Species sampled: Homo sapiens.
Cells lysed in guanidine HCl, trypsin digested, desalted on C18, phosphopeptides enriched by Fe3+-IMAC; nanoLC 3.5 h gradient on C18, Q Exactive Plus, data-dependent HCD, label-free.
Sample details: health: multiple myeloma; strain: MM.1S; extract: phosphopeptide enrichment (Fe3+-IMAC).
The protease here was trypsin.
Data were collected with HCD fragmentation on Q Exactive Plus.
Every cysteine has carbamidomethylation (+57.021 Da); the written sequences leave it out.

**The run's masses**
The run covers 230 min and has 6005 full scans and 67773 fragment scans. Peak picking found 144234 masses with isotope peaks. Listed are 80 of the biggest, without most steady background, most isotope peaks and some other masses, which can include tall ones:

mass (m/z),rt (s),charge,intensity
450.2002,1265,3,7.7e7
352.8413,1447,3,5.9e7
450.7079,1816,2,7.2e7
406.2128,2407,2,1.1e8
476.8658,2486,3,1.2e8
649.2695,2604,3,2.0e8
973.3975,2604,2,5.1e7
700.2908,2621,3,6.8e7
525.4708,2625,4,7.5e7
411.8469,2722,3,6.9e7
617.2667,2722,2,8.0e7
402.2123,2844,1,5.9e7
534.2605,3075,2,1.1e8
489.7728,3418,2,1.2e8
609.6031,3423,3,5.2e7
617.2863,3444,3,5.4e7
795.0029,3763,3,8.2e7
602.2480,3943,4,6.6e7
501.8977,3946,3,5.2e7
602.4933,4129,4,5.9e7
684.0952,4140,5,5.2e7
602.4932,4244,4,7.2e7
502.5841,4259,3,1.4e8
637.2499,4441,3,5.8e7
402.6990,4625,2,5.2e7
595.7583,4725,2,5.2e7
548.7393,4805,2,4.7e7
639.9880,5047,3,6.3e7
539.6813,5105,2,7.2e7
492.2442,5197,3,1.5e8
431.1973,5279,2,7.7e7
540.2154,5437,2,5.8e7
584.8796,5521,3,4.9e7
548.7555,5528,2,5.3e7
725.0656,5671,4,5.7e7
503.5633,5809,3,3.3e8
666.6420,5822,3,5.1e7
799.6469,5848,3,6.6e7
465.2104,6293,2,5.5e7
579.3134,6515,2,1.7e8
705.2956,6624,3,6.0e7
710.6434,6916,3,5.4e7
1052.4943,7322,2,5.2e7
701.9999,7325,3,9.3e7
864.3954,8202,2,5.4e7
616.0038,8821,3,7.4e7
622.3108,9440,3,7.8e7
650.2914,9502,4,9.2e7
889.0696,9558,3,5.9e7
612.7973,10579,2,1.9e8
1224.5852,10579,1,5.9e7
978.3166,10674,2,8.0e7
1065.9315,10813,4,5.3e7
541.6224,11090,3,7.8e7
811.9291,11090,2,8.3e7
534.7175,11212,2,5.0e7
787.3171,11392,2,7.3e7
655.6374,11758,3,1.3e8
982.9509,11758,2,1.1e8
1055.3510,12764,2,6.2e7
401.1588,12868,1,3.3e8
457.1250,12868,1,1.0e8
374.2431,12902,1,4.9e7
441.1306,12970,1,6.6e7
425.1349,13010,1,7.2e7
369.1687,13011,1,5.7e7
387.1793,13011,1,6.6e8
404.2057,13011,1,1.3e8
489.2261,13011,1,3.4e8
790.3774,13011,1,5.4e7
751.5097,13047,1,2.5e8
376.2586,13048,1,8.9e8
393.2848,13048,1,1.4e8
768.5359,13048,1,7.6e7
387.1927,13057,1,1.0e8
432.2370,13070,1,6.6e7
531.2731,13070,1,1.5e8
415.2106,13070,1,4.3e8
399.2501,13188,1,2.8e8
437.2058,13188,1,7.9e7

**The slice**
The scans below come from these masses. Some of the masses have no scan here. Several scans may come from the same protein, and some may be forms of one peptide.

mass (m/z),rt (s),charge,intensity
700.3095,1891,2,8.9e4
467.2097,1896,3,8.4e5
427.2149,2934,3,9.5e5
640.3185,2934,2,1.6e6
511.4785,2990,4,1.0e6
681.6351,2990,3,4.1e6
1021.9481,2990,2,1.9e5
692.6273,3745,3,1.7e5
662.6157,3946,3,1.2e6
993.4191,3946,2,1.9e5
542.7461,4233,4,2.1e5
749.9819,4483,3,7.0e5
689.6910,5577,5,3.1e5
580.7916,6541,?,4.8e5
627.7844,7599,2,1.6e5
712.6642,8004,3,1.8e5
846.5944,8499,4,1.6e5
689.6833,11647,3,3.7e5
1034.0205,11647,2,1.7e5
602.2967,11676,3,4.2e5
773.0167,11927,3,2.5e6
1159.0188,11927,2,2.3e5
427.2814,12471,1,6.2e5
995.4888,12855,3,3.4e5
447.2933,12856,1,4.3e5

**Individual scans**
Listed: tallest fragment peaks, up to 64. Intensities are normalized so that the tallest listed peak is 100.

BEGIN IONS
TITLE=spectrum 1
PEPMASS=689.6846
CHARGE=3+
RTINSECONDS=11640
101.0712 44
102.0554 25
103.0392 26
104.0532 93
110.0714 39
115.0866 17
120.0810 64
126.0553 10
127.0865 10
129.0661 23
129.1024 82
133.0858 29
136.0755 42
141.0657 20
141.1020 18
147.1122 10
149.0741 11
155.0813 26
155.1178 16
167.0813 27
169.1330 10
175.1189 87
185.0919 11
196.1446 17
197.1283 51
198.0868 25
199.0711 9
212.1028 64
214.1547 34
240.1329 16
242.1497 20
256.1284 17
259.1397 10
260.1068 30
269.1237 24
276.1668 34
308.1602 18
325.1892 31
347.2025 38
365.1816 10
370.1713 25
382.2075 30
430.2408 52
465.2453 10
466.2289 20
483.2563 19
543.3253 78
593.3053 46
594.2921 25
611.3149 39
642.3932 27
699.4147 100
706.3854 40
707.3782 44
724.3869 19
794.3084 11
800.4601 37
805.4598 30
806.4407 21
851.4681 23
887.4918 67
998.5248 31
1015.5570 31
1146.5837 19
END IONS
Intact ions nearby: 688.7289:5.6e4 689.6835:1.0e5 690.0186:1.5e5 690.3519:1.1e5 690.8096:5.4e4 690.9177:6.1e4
Likeliest peptide: QLTGPNLVMQSTGVLT(ph)ATR
Match confidence: very high, 99%
Fragment matches: 101.0712: a1 | 104.0532: immonium M | 127.0865: int GP-CO | 155.0813: int GP | 175.1189: y1 | 212.1028: int PN | 214.1547: a2 | 242.1497: b2 | 256.1284: int TGP | 259.1397: y2-NH3 | 260.1068: int MQ | 269.1237: int GPN | 276.1668: y2 | 325.1892: b3-H2O | 347.2025: y3 | 370.1713: int TGPN | 382.2075: b4-H2O | 430.2408: y4-H3PO4 | 543.3253: y5-H3PO4 | 593.3053: b6-H2O | 594.2921: b6-NH3 | 611.3149: b6 | 642.3932: y6-H3PO4 | 699.4147: y7-H3PO4 | 706.3854: b7-H2O | 707.3782: b7-NH3 | 800.4601: y8-H3PO4 | 805.4598: b8-H2O | 806.4407: b8-NH3 | 887.4918: y9-H3PO4 | 1015.5570: y10-H3PO4 | 1146.5837: y11-H3PO4

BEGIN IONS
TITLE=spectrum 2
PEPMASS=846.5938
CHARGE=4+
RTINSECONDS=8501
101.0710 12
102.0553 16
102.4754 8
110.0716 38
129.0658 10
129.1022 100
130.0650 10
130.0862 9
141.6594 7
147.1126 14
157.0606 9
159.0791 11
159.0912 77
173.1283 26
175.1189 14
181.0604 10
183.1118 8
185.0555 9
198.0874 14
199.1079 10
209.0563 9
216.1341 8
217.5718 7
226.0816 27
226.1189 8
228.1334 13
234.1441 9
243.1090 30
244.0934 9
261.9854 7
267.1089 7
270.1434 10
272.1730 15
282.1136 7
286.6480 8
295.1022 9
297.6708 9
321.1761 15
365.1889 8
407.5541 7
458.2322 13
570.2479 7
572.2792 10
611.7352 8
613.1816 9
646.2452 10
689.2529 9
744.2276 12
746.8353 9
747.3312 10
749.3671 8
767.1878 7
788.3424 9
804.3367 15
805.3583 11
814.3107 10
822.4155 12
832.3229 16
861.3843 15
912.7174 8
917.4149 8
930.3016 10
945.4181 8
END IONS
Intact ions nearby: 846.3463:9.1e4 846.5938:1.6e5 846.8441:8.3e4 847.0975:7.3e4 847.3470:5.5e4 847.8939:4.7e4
Likeliest peptide: KSDS(ph)DMWINQS(ph)SSLDSSTSSQEHLNHSSK as its M+1 isotope
Match confidence: very low, 10%
Close rivals: KSDS(ph)DMWINQSS(ph)SLDSSTSSQEHLNHSSK as its M+1 isotope, very low, 10%; KSDS(ph)DMWINQSSS(ph)LDSSTSSQEHLNHSSK as its M+1 isotope, very low, 10%; KSDS(ph)DMWINQSSSLDS(ph)STSSQEHLNHSSK as its M+1 isotope, very low, 5%
Fragment matches (top candidate): 101.0710: immonium Q | 102.0553: immonium E | 110.0716: immonium H | 129.1022: y1-H2O | 130.0862: y1-NH3 | 147.1126: y1 | 159.0912: immonium W | 199.1079: b2-NH3 | 216.1341: b2 | 234.1441: y2 | 286.6480: y5++ | 321.1761: y3 | 458.2322: y4 | 572.2792: y5 | 613.1816: b5 | 646.2452: b6-H3PO4 | 744.2276: b6 | 822.4155: y7 | 832.3229: b7-H3PO4 | 930.3016: b7 | 945.4181: b8-H3PO4

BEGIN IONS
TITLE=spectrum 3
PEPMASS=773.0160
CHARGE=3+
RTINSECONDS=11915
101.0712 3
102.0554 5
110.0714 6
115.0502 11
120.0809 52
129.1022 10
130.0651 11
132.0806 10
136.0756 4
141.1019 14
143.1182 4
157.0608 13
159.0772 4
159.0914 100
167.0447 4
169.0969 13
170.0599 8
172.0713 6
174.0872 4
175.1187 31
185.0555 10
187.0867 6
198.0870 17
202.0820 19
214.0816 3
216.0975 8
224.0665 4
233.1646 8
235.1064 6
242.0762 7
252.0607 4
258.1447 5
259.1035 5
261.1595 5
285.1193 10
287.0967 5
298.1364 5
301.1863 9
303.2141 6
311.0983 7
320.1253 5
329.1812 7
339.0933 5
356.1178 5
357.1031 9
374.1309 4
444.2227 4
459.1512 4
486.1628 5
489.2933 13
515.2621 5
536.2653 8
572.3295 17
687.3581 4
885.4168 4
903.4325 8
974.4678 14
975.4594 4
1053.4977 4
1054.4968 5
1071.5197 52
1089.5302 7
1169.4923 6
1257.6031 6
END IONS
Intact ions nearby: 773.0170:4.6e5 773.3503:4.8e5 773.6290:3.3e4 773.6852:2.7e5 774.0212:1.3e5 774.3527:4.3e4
Likeliest peptide: SNGDFLASGLWPAESDT(ph)WKR
Match confidence: high, 95%
Fragment matches: 102.0554: immonium E | 120.0809: immonium F | 141.1019: int PA-CO | 159.0772: int AS | 159.0914: immonium W | 169.0969: int PA | 172.0713: int NG | 174.0872: a2 | 175.1187: y1 | 185.0555: b2-NH3 | 198.0870: int ASG-H2O | 202.0820: b2 | 216.0975: int ASG | 233.1646: int FL-CO | 242.0762: b3-NH3 | 258.1447: int SGL | 259.1035: b3 | 261.1595: int FL | 287.0967: int NGD | 303.2141: y2 | 320.1253: int GDF | 329.1812: int LASG | 356.1178: b4-H2O | 357.1031: b4-NH3 | 374.1309: b4 | 444.2227: int SGLW | 489.2933: y3 | 536.2653: y9-H3PO4++ | 572.3295: y4-H3PO4 | 687.3581: y5-H3PO4 | 903.4325: y7-H3PO4 | 974.4678: y8-H3PO4 | 1071.5197: y9-H3PO4 | 1169.4923: y9 | 1257.6031: y10-H3PO4

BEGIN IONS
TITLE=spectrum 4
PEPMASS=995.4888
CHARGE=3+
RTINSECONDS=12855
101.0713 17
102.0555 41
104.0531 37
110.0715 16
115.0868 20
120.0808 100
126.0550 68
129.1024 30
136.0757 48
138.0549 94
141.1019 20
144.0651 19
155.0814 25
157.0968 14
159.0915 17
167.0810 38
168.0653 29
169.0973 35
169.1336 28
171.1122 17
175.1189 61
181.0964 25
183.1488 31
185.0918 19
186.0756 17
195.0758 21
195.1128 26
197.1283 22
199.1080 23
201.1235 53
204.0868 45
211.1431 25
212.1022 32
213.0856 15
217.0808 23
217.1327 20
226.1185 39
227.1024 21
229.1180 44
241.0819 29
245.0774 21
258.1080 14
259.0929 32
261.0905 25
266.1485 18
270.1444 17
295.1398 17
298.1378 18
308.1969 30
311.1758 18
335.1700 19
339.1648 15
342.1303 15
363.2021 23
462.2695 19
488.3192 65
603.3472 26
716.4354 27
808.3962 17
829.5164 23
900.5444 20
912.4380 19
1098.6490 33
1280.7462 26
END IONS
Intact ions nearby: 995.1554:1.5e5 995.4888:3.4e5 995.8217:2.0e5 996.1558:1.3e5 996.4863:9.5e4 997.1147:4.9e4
Likeliest peptide: VEEAS(ph)PGRPSSVDTLLS(ph)PTALIDSILR as its M+1 isotope
Match confidence: high, 85%
Fragment matches: 102.0555: immonium E | 175.1189: y1 | 201.1235: a2 | 229.1180: b2 | 270.1444: int PTA | 488.3192: y4 | 603.3472: y5 | 716.4354: y6 | 808.3962: b8-H3PO4 | 829.5164: y7 | 900.5444: y8 | 1098.6490: y10 | 1280.7462: y12-H3PO4

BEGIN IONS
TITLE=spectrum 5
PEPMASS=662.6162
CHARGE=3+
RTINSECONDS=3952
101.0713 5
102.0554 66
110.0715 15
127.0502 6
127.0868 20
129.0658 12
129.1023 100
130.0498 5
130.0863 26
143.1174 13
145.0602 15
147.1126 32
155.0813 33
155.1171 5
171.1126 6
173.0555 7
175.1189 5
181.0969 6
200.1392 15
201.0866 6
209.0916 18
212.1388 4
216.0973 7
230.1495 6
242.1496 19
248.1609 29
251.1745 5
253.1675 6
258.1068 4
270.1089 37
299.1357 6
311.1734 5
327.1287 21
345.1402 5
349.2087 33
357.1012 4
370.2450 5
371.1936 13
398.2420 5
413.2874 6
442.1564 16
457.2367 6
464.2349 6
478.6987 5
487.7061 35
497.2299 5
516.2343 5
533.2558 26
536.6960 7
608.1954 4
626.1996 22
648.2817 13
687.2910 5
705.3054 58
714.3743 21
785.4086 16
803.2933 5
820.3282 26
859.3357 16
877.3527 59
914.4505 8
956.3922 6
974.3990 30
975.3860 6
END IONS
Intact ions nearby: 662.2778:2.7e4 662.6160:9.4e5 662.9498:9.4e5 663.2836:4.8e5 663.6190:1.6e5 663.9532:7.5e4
Likeliest peptide: AKAGLESGAEPGDGDS(ph)DTTK
Match confidence: very high, 99%
Fragment matches: 101.0713: int AG-CO | 102.0554: immonium E | 127.0502: int SG-H2O | 127.0868: b3-H2O++ | 129.0658: int AG | 129.1023: y1-H2O | 130.0863: y1-NH3 | 143.1174: int GL-CO | 145.0602: int SG | 147.1126: y1 | 155.0813: int PG | 171.1126: int GL | 173.0555: int GD | 200.1392: b2 | 201.0866: int AE | 212.1388: b5-H2O++ | 216.0973: int SGA | 230.1495: y2-H2O | 242.1496: int AGL | 248.1609: y2 | 253.1675: b3-H2O | 258.1068: int GAE | 270.1089: int PGD | 311.1734: b4-NH3 | 327.1287: int PGDG | 345.1402: int ESGA | 349.2087: y3 | 370.2450: int KAGL | 371.1936: int AGLE | 442.1564: int PGDGD | 464.2349: y4 | 487.7061: y10-H3PO4++ | 533.2558: y5-H3PO4 | 536.6960: y10++ | 648.2817: y6-H3PO4 | 705.3054: y7-H3PO4 | 714.3743: b8 | 785.4086: b9 | 803.2933: y7 | 820.3282: y8-H3PO4 | 877.3527: y9-H3PO4 | 914.4505: b10 | 974.3990: y10-H3PO4

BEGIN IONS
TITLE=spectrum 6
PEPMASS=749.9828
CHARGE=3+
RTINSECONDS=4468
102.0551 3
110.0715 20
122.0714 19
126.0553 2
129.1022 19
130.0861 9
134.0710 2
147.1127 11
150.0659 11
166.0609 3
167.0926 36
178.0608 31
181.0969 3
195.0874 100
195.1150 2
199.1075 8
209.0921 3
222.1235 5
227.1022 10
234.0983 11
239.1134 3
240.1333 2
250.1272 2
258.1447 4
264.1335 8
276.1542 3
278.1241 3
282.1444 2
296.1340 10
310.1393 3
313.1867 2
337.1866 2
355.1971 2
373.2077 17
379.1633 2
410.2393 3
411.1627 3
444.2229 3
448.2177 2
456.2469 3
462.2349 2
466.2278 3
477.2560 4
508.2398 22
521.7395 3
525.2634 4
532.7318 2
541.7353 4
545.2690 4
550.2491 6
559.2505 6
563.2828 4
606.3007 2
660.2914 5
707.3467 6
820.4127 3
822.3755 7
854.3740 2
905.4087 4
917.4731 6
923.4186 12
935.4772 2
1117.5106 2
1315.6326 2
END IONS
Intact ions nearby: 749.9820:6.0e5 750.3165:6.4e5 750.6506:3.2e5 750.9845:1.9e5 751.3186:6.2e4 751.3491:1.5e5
Likeliest peptide: GHTDTEGRPPS(ph)PPPTST(ph)PEK
Match confidence: low, 60%
Close rivals: GHTDTEGRPPS(ph)PPPTS(ph)TPEK, very low, 20%; GHTDTEGRPPS(ph)PPPT(ph)STPEK, very low, 10%
Fragment matches (top candidate): 102.0551: immonium E | 110.0715: immonium H | 129.1022: y1-H2O | 130.0861: y1-NH3 | 147.1127: y1 | 167.0926: a2 | 181.0969: int PT-H2O | 195.0874: b2 | 199.1075: int PT | 209.0921: int PE-H2O | 227.1022: int PE | 239.1134: int HT | 258.1447: y2-H2O | 276.1542: y2 | 278.1241: b3-H2O | 296.1340: b3 | 355.1971: y3-H2O | 373.2077: y3 | 411.1627: b4 | 444.2229: int TEGR | 456.2469: y4-H3PO4 | 559.2505: b11-H3PO4++ | 854.3740: b8 | 935.4772: y9-H3PO4 | 1117.5106: b11-H3PO4

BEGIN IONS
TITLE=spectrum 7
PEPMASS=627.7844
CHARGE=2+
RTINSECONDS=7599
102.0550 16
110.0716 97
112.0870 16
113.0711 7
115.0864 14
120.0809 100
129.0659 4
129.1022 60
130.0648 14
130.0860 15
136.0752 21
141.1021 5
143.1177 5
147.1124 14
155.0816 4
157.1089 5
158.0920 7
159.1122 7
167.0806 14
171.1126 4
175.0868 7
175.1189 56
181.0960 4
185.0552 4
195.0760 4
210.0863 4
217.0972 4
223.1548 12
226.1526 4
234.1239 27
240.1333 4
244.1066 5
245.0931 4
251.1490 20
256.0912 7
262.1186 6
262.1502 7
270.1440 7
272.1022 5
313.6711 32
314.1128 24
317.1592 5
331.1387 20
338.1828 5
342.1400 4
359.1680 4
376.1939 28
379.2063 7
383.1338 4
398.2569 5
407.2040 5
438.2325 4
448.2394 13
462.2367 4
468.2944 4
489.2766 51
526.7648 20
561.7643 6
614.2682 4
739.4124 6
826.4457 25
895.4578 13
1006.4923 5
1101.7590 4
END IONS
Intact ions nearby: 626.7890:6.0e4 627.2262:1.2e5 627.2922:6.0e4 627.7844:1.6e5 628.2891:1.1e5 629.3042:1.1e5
Likeliest peptide: NFS(ph)SLHLNSR
Match confidence: very high, 98%
Fragment matches: 110.0716: immonium H | 112.0870: immonium R-NH3 | 120.0809: immonium F | 157.1089: y1-H2O | 158.0920: y1-NH3 | 175.1189: y1 | 223.1548: int LH-CO | 234.1239: a2 | 244.1066: b2-H2O | 245.0931: b2-NH3 | 251.1490: int LH | 262.1186: b2 | 262.1502: y2 | 313.6711: y5++ | 331.1387: b3-H3PO4 | 338.1828: int SLH | 359.1680: y3-NH3 | 376.1939: y3 | 448.2394: y8-H3PO4++ | 489.2766: y4 | 561.7643: y9-H2O++ | 739.4124: y6 | 826.4457: y7

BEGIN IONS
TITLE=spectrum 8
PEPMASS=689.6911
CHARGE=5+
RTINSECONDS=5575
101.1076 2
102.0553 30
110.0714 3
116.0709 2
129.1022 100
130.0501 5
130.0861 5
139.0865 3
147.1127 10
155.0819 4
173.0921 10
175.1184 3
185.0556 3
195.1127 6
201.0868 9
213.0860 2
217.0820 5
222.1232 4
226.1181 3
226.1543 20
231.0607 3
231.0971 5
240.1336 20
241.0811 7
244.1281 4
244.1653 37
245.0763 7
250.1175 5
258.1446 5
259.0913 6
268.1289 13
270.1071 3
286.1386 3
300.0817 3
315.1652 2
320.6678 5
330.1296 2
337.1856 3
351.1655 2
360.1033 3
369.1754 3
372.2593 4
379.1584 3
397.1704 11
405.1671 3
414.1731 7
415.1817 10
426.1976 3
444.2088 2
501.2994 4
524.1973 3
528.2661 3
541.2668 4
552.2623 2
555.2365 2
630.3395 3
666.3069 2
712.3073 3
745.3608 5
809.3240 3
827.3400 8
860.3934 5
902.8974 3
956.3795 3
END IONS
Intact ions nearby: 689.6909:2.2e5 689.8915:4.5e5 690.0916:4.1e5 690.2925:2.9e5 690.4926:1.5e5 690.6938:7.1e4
Likeliest peptide: no peptide assigned

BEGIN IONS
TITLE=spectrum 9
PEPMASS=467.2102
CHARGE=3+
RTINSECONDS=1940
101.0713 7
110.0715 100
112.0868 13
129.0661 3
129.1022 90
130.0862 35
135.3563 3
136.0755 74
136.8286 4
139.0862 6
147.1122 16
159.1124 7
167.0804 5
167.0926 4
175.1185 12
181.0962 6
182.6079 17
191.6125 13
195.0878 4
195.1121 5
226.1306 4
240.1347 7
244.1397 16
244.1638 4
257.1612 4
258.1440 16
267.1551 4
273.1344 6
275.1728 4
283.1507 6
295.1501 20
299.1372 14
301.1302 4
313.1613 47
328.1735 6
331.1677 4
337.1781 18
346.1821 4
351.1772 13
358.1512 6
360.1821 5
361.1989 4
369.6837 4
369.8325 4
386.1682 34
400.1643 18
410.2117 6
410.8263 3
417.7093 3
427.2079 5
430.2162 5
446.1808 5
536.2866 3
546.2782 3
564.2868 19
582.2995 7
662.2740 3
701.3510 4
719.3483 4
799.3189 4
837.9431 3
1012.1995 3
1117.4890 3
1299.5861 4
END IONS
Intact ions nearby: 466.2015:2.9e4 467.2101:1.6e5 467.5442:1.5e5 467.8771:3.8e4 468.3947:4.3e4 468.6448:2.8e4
Likeliest peptide: RSS(ph)PPGHYYQK
Match confidence: high, 95%
Fragment matches: 101.0713: immonium Q | 110.0715: immonium H | 112.0868: immonium R-NH3 | 129.1022: y1-H2O | 130.0862: y1-NH3 | 136.0755: immonium Y | 147.1122: y1 | 167.0926: int GH-CO | 195.0878: int GH | 195.1121: int PP | 226.1306: b2-H2O | 244.1397: b2 | 257.1612: y2-H2O | 258.1440: y2-NH3 | 273.1344: int HY-CO | 275.1728: y2 | 301.1302: int HY | 313.1613: b3-H3PO4 | 351.1772: b7-H3PO4++ | 358.1512: int GHY | 369.6837: y5++ | 400.1643: b7++ | 410.2117: b4-H3PO4 | 564.2868: b6-H3PO4 | 662.2740: b6 | 701.3510: b7-H3PO4 | 799.3189: b7

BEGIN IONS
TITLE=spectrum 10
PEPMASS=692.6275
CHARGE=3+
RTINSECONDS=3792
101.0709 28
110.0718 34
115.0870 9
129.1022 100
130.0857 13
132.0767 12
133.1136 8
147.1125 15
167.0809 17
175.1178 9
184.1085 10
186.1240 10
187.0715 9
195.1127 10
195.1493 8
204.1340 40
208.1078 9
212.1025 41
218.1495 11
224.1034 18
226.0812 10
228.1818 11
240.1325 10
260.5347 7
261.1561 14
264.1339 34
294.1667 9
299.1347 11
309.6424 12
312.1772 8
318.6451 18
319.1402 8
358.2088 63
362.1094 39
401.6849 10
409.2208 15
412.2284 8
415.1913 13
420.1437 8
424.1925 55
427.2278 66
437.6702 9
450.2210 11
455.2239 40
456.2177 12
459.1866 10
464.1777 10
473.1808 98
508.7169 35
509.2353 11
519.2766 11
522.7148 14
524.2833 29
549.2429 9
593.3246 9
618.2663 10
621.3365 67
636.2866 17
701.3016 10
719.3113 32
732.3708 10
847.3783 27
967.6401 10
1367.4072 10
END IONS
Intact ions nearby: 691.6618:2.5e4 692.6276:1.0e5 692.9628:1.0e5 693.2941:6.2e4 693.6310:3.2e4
Likeliest peptide: ADHRSS(ph)PNVANQPPS(ph)PGGK
Match confidence: moderate, 75%
Close rivals: ADHRS(ph)SPNVANQPPS(ph)PGGK, very low, 20%
Fragment matches (top candidate): 101.0709: immonium Q | 110.0718: immonium H | 129.1022: y1-H2O | 130.0857: y1-NH3 | 147.1125: y1 | 184.1085: int PN-CO | 186.1240: y2-H2O | 187.0715: b2 | 195.1127: int PP | 204.1340: y2 | 212.1025: int PN | 261.1561: y3 | 294.1667: int HR | 318.6451: b6-H3PO4++ | 358.2088: y4 | 362.1094: int PPS(ph) | 424.1925: y8++ | 427.2278: y5-H3PO4 | 464.1777: b8-H2O++ | 473.1808: b8++ | 522.7148: b9++ | 524.2833: y6-H3PO4 | 621.3365: y7-H3PO4 | 636.2866: b6-H3PO4 | 701.3016: y7-H2O | 719.3113: y7 | 847.3783: y8

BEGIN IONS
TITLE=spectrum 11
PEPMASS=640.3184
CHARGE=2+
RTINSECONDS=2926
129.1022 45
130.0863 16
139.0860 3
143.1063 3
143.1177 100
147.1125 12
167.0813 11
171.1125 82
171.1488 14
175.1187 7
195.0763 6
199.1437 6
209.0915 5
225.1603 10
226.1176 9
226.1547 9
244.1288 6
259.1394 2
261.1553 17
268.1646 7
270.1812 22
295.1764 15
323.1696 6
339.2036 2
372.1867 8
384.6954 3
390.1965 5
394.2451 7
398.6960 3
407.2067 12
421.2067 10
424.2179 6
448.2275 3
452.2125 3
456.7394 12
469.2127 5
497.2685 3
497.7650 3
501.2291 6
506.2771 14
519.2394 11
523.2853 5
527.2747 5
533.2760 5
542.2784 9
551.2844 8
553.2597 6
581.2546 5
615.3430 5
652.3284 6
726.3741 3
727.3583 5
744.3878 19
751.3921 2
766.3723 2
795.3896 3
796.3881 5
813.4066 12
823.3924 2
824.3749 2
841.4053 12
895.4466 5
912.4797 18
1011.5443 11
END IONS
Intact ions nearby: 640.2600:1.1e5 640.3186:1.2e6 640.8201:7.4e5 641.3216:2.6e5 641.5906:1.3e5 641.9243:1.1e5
Likeliest peptide: AVVVS(ph)PKEENK
Match confidence: very high, 99%
Fragment matches: 129.1022: y1-H2O | 130.0863: y1-NH3 | 143.1177: a2 | 147.1125: y1 | 171.1125: b2 | 171.1488: int VV-CO | 199.1437: int VV | 226.1547: int PK | 244.1288: y2-NH3 | 261.1553: y2 | 270.1812: b3 | 372.1867: y3-H2O | 390.1965: y3 | 407.2067: y7-H3PO4++ | 456.7394: y8-H3PO4++ | 501.2291: y4-H2O | 506.2771: y9-H3PO4++ | 519.2394: y4 | 726.3741: y6-H2O | 727.3583: y6-NH3 | 744.3878: y6 | 813.4066: y7-H3PO4 | 912.4797: y8-H3PO4 | 1011.5443: y9-H3PO4

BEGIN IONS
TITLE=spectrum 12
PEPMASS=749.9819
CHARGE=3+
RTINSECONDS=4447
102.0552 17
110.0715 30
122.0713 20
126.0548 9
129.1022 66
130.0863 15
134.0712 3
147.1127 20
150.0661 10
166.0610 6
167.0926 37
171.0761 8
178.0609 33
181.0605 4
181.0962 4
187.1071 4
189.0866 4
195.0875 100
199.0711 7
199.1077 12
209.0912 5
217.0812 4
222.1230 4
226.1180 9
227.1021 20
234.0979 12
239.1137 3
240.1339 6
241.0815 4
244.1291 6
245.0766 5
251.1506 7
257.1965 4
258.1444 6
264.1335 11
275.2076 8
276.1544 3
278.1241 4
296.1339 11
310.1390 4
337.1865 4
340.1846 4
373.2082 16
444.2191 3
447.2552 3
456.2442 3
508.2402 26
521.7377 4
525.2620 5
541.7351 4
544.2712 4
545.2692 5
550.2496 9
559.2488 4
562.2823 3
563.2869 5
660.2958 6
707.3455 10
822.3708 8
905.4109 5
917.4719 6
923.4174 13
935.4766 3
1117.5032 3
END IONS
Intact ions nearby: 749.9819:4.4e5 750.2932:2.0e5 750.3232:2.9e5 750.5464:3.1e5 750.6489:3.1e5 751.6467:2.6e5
Likeliest peptide: GHTDTEGRPPS(ph)PPPTST(ph)PEK
Match confidence: low, 50%
Close rivals: GHTDTEGRPPS(ph)PPPTS(ph)TPEK, very low, 20%; GHTDTEGRPPS(ph)PPPT(ph)STPEK, very low, 10%
Fragment matches (top candidate): 102.0552: immonium E | 110.0715: immonium H | 129.1022: y1-H2O | 130.0863: y1-NH3 | 147.1127: y1 | 167.0926: a2 | 187.1071: y3++ | 195.0875: b2 | 258.1444: y2-H2O | 276.1544: y2 | 278.1241: b3-H2O | 296.1339: b3 | 373.2082: y3 | 444.2191: int TEGR | 456.2442: y4-H3PO4 | 559.2488: b11-H3PO4++ | 935.4766: y9-H3PO4 | 1117.5032: b11-H3PO4

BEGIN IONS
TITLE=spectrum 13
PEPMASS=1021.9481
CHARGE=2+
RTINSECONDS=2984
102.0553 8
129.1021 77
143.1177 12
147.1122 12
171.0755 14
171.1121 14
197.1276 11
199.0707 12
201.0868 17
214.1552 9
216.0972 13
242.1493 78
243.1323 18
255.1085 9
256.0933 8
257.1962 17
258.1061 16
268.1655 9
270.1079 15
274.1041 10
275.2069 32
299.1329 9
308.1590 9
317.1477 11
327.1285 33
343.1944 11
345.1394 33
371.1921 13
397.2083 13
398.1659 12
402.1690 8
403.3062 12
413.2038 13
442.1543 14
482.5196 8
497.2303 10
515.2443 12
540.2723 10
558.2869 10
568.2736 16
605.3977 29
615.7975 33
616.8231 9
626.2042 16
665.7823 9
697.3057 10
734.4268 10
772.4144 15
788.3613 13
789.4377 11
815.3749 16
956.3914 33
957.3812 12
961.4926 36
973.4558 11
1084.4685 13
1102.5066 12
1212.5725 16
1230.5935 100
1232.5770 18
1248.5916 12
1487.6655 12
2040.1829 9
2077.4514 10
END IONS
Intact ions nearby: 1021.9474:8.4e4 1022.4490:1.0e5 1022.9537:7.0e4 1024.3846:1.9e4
Likeliest peptide: AGLESGAEPGDGDS(ph)DTTKKK
Match confidence: very high, 98%
Fragment matches: 102.0553: immonium E | 129.1021: y1-H2O | 147.1122: y1 | 214.1552: a3 | 216.0972: int SGA | 242.1493: b3 | 256.0933: int ESG-H2O | 257.1962: y2-H2O | 258.1061: int GAE | 270.1079: int PGD | 274.1041: int ESG | 275.2069: y2 | 327.1285: int PGDG | 343.1944: a4 | 345.1394: int ESGA | 371.1921: b4 | 403.3062: y3 | 442.1543: int PGDGD | 497.2303: b6-H2O | 515.2443: b6 | 568.2736: b7-H2O | 605.3977: y5 | 615.7975: y12-H3PO4++ | 789.4377: y7-H3PO4 | 961.4926: y9-H3PO4 | 1230.5935: y12-H3PO4

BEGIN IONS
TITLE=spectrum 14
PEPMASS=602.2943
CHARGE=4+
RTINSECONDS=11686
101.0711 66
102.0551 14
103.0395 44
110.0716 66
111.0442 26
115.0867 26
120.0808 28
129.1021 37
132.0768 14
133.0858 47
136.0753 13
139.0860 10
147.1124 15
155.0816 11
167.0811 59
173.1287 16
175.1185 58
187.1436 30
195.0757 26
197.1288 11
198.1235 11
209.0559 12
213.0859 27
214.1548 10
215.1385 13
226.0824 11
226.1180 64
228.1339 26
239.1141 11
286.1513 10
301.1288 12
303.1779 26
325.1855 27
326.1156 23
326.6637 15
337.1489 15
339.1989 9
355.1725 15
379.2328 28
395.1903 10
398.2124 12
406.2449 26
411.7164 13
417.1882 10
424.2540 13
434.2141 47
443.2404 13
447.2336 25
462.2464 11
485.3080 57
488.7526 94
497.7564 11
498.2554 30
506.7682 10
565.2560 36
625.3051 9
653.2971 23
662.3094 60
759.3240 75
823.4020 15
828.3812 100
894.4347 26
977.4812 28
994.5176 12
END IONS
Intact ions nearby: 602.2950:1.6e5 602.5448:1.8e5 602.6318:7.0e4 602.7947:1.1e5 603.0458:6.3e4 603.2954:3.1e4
Likeliest peptide: QGAIYHGLATLLNQPS(ph)PMMQR
Match confidence: high, 85%
Fragment matches: 101.0711: a1 | 110.0716: immonium H | 136.0753: immonium Y | 175.1185: y1 | 187.1436: int TL-CO | 197.1288: int TL-H2O | 198.1235: int QP-CO | 215.1385: int TL | 226.1180: int QP | 228.1339: int LN | 239.1141: b3-H2O | 286.1513: y2-NH3 | 301.1288: int YH | 303.1779: y2 | 326.6637: b6-H2O++ | 355.1725: b7-H2O++ | 411.7164: b8-H2O++ | 417.1882: y3-NH3 | 434.2141: y3 | 447.2336: b9-H2O++ | 497.7564: b10-H2O++ | 498.2554: b10-NH3++ | 506.7682: b10++ | 565.2560: y4 | 625.3051: y16+++ | 653.2971: b6-NH3 | 662.3094: y5 | 823.4020: b8-NH3 | 828.3812: y7-H3PO4 | 894.4347: b9-NH3 | 994.5176: b10-H2O

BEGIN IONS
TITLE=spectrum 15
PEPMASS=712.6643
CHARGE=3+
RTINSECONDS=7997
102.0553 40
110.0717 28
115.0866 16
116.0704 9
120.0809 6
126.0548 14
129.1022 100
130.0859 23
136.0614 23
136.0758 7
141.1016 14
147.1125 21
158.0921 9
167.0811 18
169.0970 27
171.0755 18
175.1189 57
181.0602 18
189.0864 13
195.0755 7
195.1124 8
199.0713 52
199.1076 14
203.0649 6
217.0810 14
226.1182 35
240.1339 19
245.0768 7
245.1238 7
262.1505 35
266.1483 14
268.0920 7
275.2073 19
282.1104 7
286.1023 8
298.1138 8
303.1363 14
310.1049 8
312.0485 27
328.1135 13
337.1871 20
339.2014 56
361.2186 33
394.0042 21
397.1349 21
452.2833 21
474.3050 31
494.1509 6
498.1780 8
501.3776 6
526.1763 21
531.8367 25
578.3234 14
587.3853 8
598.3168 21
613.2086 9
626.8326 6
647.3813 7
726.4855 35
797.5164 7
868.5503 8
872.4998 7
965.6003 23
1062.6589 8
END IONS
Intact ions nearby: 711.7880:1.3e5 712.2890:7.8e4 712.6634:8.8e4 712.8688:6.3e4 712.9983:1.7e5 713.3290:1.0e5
Likeliest peptide: ESESESDET(ph)PPAAPQLIKK
Match confidence: low, 45%
Close rivals: ESESES(ph)DETPPAAPQLIKK, very low, 25%; ESES(ph)ESDETPPAAPQLIKK, very low, 20%; ES(ph)ESESDETPPAAPQLIKK, very low, 5%
Fragment matches (top candidate): 102.0553: a1 | 129.1022: y1-H2O | 130.0859: y1-NH3 | 147.1125: y1 | 189.0864: a2 | 199.0713: b2-H2O | 217.0810: b2 | 240.1339: int PAA | 266.1483: int PPA | 275.2073: y2 | 328.1135: b3-H2O | 337.1871: int PPAA | 339.2014: int PQL | 452.2833: int PQLI | 501.3776: y4 | 531.8367: y10++ | 578.3234: int PAAPQL | 726.4855: y6 | 797.5164: y7 | 868.5503: y8 | 965.6003: y9 | 1062.6589: y10

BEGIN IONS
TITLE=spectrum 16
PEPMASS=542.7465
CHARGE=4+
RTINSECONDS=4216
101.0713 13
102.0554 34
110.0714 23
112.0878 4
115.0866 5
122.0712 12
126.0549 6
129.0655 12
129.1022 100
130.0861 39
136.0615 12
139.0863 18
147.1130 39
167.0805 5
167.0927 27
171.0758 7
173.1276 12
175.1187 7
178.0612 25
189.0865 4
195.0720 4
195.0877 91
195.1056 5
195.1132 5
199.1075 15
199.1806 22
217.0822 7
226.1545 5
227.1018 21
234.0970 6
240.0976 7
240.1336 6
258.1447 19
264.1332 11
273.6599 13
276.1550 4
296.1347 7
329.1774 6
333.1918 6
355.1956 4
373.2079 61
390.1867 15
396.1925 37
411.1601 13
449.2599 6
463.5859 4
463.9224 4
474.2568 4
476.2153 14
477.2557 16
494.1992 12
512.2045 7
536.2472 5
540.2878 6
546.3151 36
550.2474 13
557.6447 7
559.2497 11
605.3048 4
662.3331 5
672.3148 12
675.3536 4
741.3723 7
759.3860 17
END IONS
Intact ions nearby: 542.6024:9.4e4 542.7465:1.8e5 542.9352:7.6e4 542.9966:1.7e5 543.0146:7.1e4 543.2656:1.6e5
Likeliest peptide: GHTDTEGRPPS(ph)PPPTSTPEK
Match confidence: very high, 98%
Fragment matches: 102.0554: immonium E | 110.0714: immonium H | 112.0878: immonium R-NH3 | 129.1022: y1-H2O | 130.0861: y1-NH3 | 147.1130: y1 | 167.0927: a2 | 171.0758: int TS-H2O | 189.0865: int TS | 195.0877: b2 | 195.1132: int PP | 199.1075: int PT | 217.0822: int TD | 227.1018: int PE | 258.1447: y2-H2O | 276.1550: y2 | 296.1347: b3 | 355.1956: y3-H2O | 373.2079: y3 | 411.1601: b4 | 474.2568: y4 | 476.2153: b9++ | 477.2557: y9++ | 494.1992: b5-H2O | 512.2045: b5 | 559.2497: b11-H3PO4++ | 662.3331: y6 | 741.3723: y7-H2O | 759.3860: y7

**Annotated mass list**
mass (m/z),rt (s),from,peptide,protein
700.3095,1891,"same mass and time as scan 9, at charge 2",RSS(ph)PPGHYYQK,OCIAD1
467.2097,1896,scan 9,RSS(ph)PPGHYYQK,OCIAD1
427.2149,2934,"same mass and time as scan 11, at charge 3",AVVVS(ph)PKEENK,CCNK
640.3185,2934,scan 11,AVVVS(ph)PKEENK,CCNK
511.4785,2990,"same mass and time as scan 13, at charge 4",AGLESGAEPGDGDS(ph)DTTKKK,DKC1
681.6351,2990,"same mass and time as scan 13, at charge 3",AGLESGAEPGDGDS(ph)DTTKKK,DKC1
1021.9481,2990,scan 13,AGLESGAEPGDGDS(ph)DTTKKK,DKC1
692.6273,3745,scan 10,ADHRSS(ph)PNVANQPPS(ph)PGGK (site uncertain),AFDN
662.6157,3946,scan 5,AKAGLESGAEPGDGDS(ph)DTTK,DKC1
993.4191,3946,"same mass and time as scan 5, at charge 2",AKAGLESGAEPGDGDS(ph)DTTK,DKC1
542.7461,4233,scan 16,GHTDTEGRPPS(ph)PPPTSTPEK,HSF1
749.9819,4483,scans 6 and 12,GHTDTEGRPPS(ph)PPPTST(ph)PEK (site uncertain),HSF1
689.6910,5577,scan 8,no label,-
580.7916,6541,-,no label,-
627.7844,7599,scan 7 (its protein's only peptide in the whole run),NFS(ph)SLHLNSR,MAP3K20 (rests on one peptide)
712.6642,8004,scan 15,ESESESDET(ph)PPAAPQLIKK (site uncertain),DKC1
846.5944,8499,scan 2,KSDS(ph)DMWINQS(ph)SSLDSSTSSQEHLNHSSK as its M+1 isotope (only a guess),"AFDN, if the peptide is right"
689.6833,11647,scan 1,QLTGPNLVMQSTGVLT(ph)ATR,EVI2A
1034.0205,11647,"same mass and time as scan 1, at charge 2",QLTGPNLVMQSTGVLT(ph)ATR,EVI2A
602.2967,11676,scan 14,QGAIYHGLATLLNQPS(ph)PMMQR,AFDN
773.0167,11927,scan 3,SNGDFLASGLWPAESDT(ph)WKR,EVI2A
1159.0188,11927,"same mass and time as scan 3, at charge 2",SNGDFLASGLWPAESDT(ph)WKR,EVI2A
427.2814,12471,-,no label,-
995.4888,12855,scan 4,VEEAS(ph)PGRPSSVDTLLS(ph)PTALIDSILR as its M+1 isotope,HSF1
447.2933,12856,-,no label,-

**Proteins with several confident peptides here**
- Scans 1 and 3: 2 peptides of Protein EVI2A (EVI2A, P22794). These scans cover residues 179-198 and 201-219 of its 236 residues.
- Scans 4, 6 and 16: 2 peptides of Heat shock factor protein 1 (HSF1, Q00613). These scans cover residues 310-336 and 353-372 of its 529 residues. Scan 12 may belong here too.
- Scans 5, 13 and 15: 3 peptides of H/ACA ribonucleoprotein complex subunit DKC1 (DKC1, O60832). These scans cover residues 450-468 and 479-500 of its 514 residues.
- Scans 10 and 14: 2 peptides of Afadin (AFDN, P55196). These scans cover residues 1092-1112 and 1168-1186 of its 1824 residues. Scan 2 may belong here too.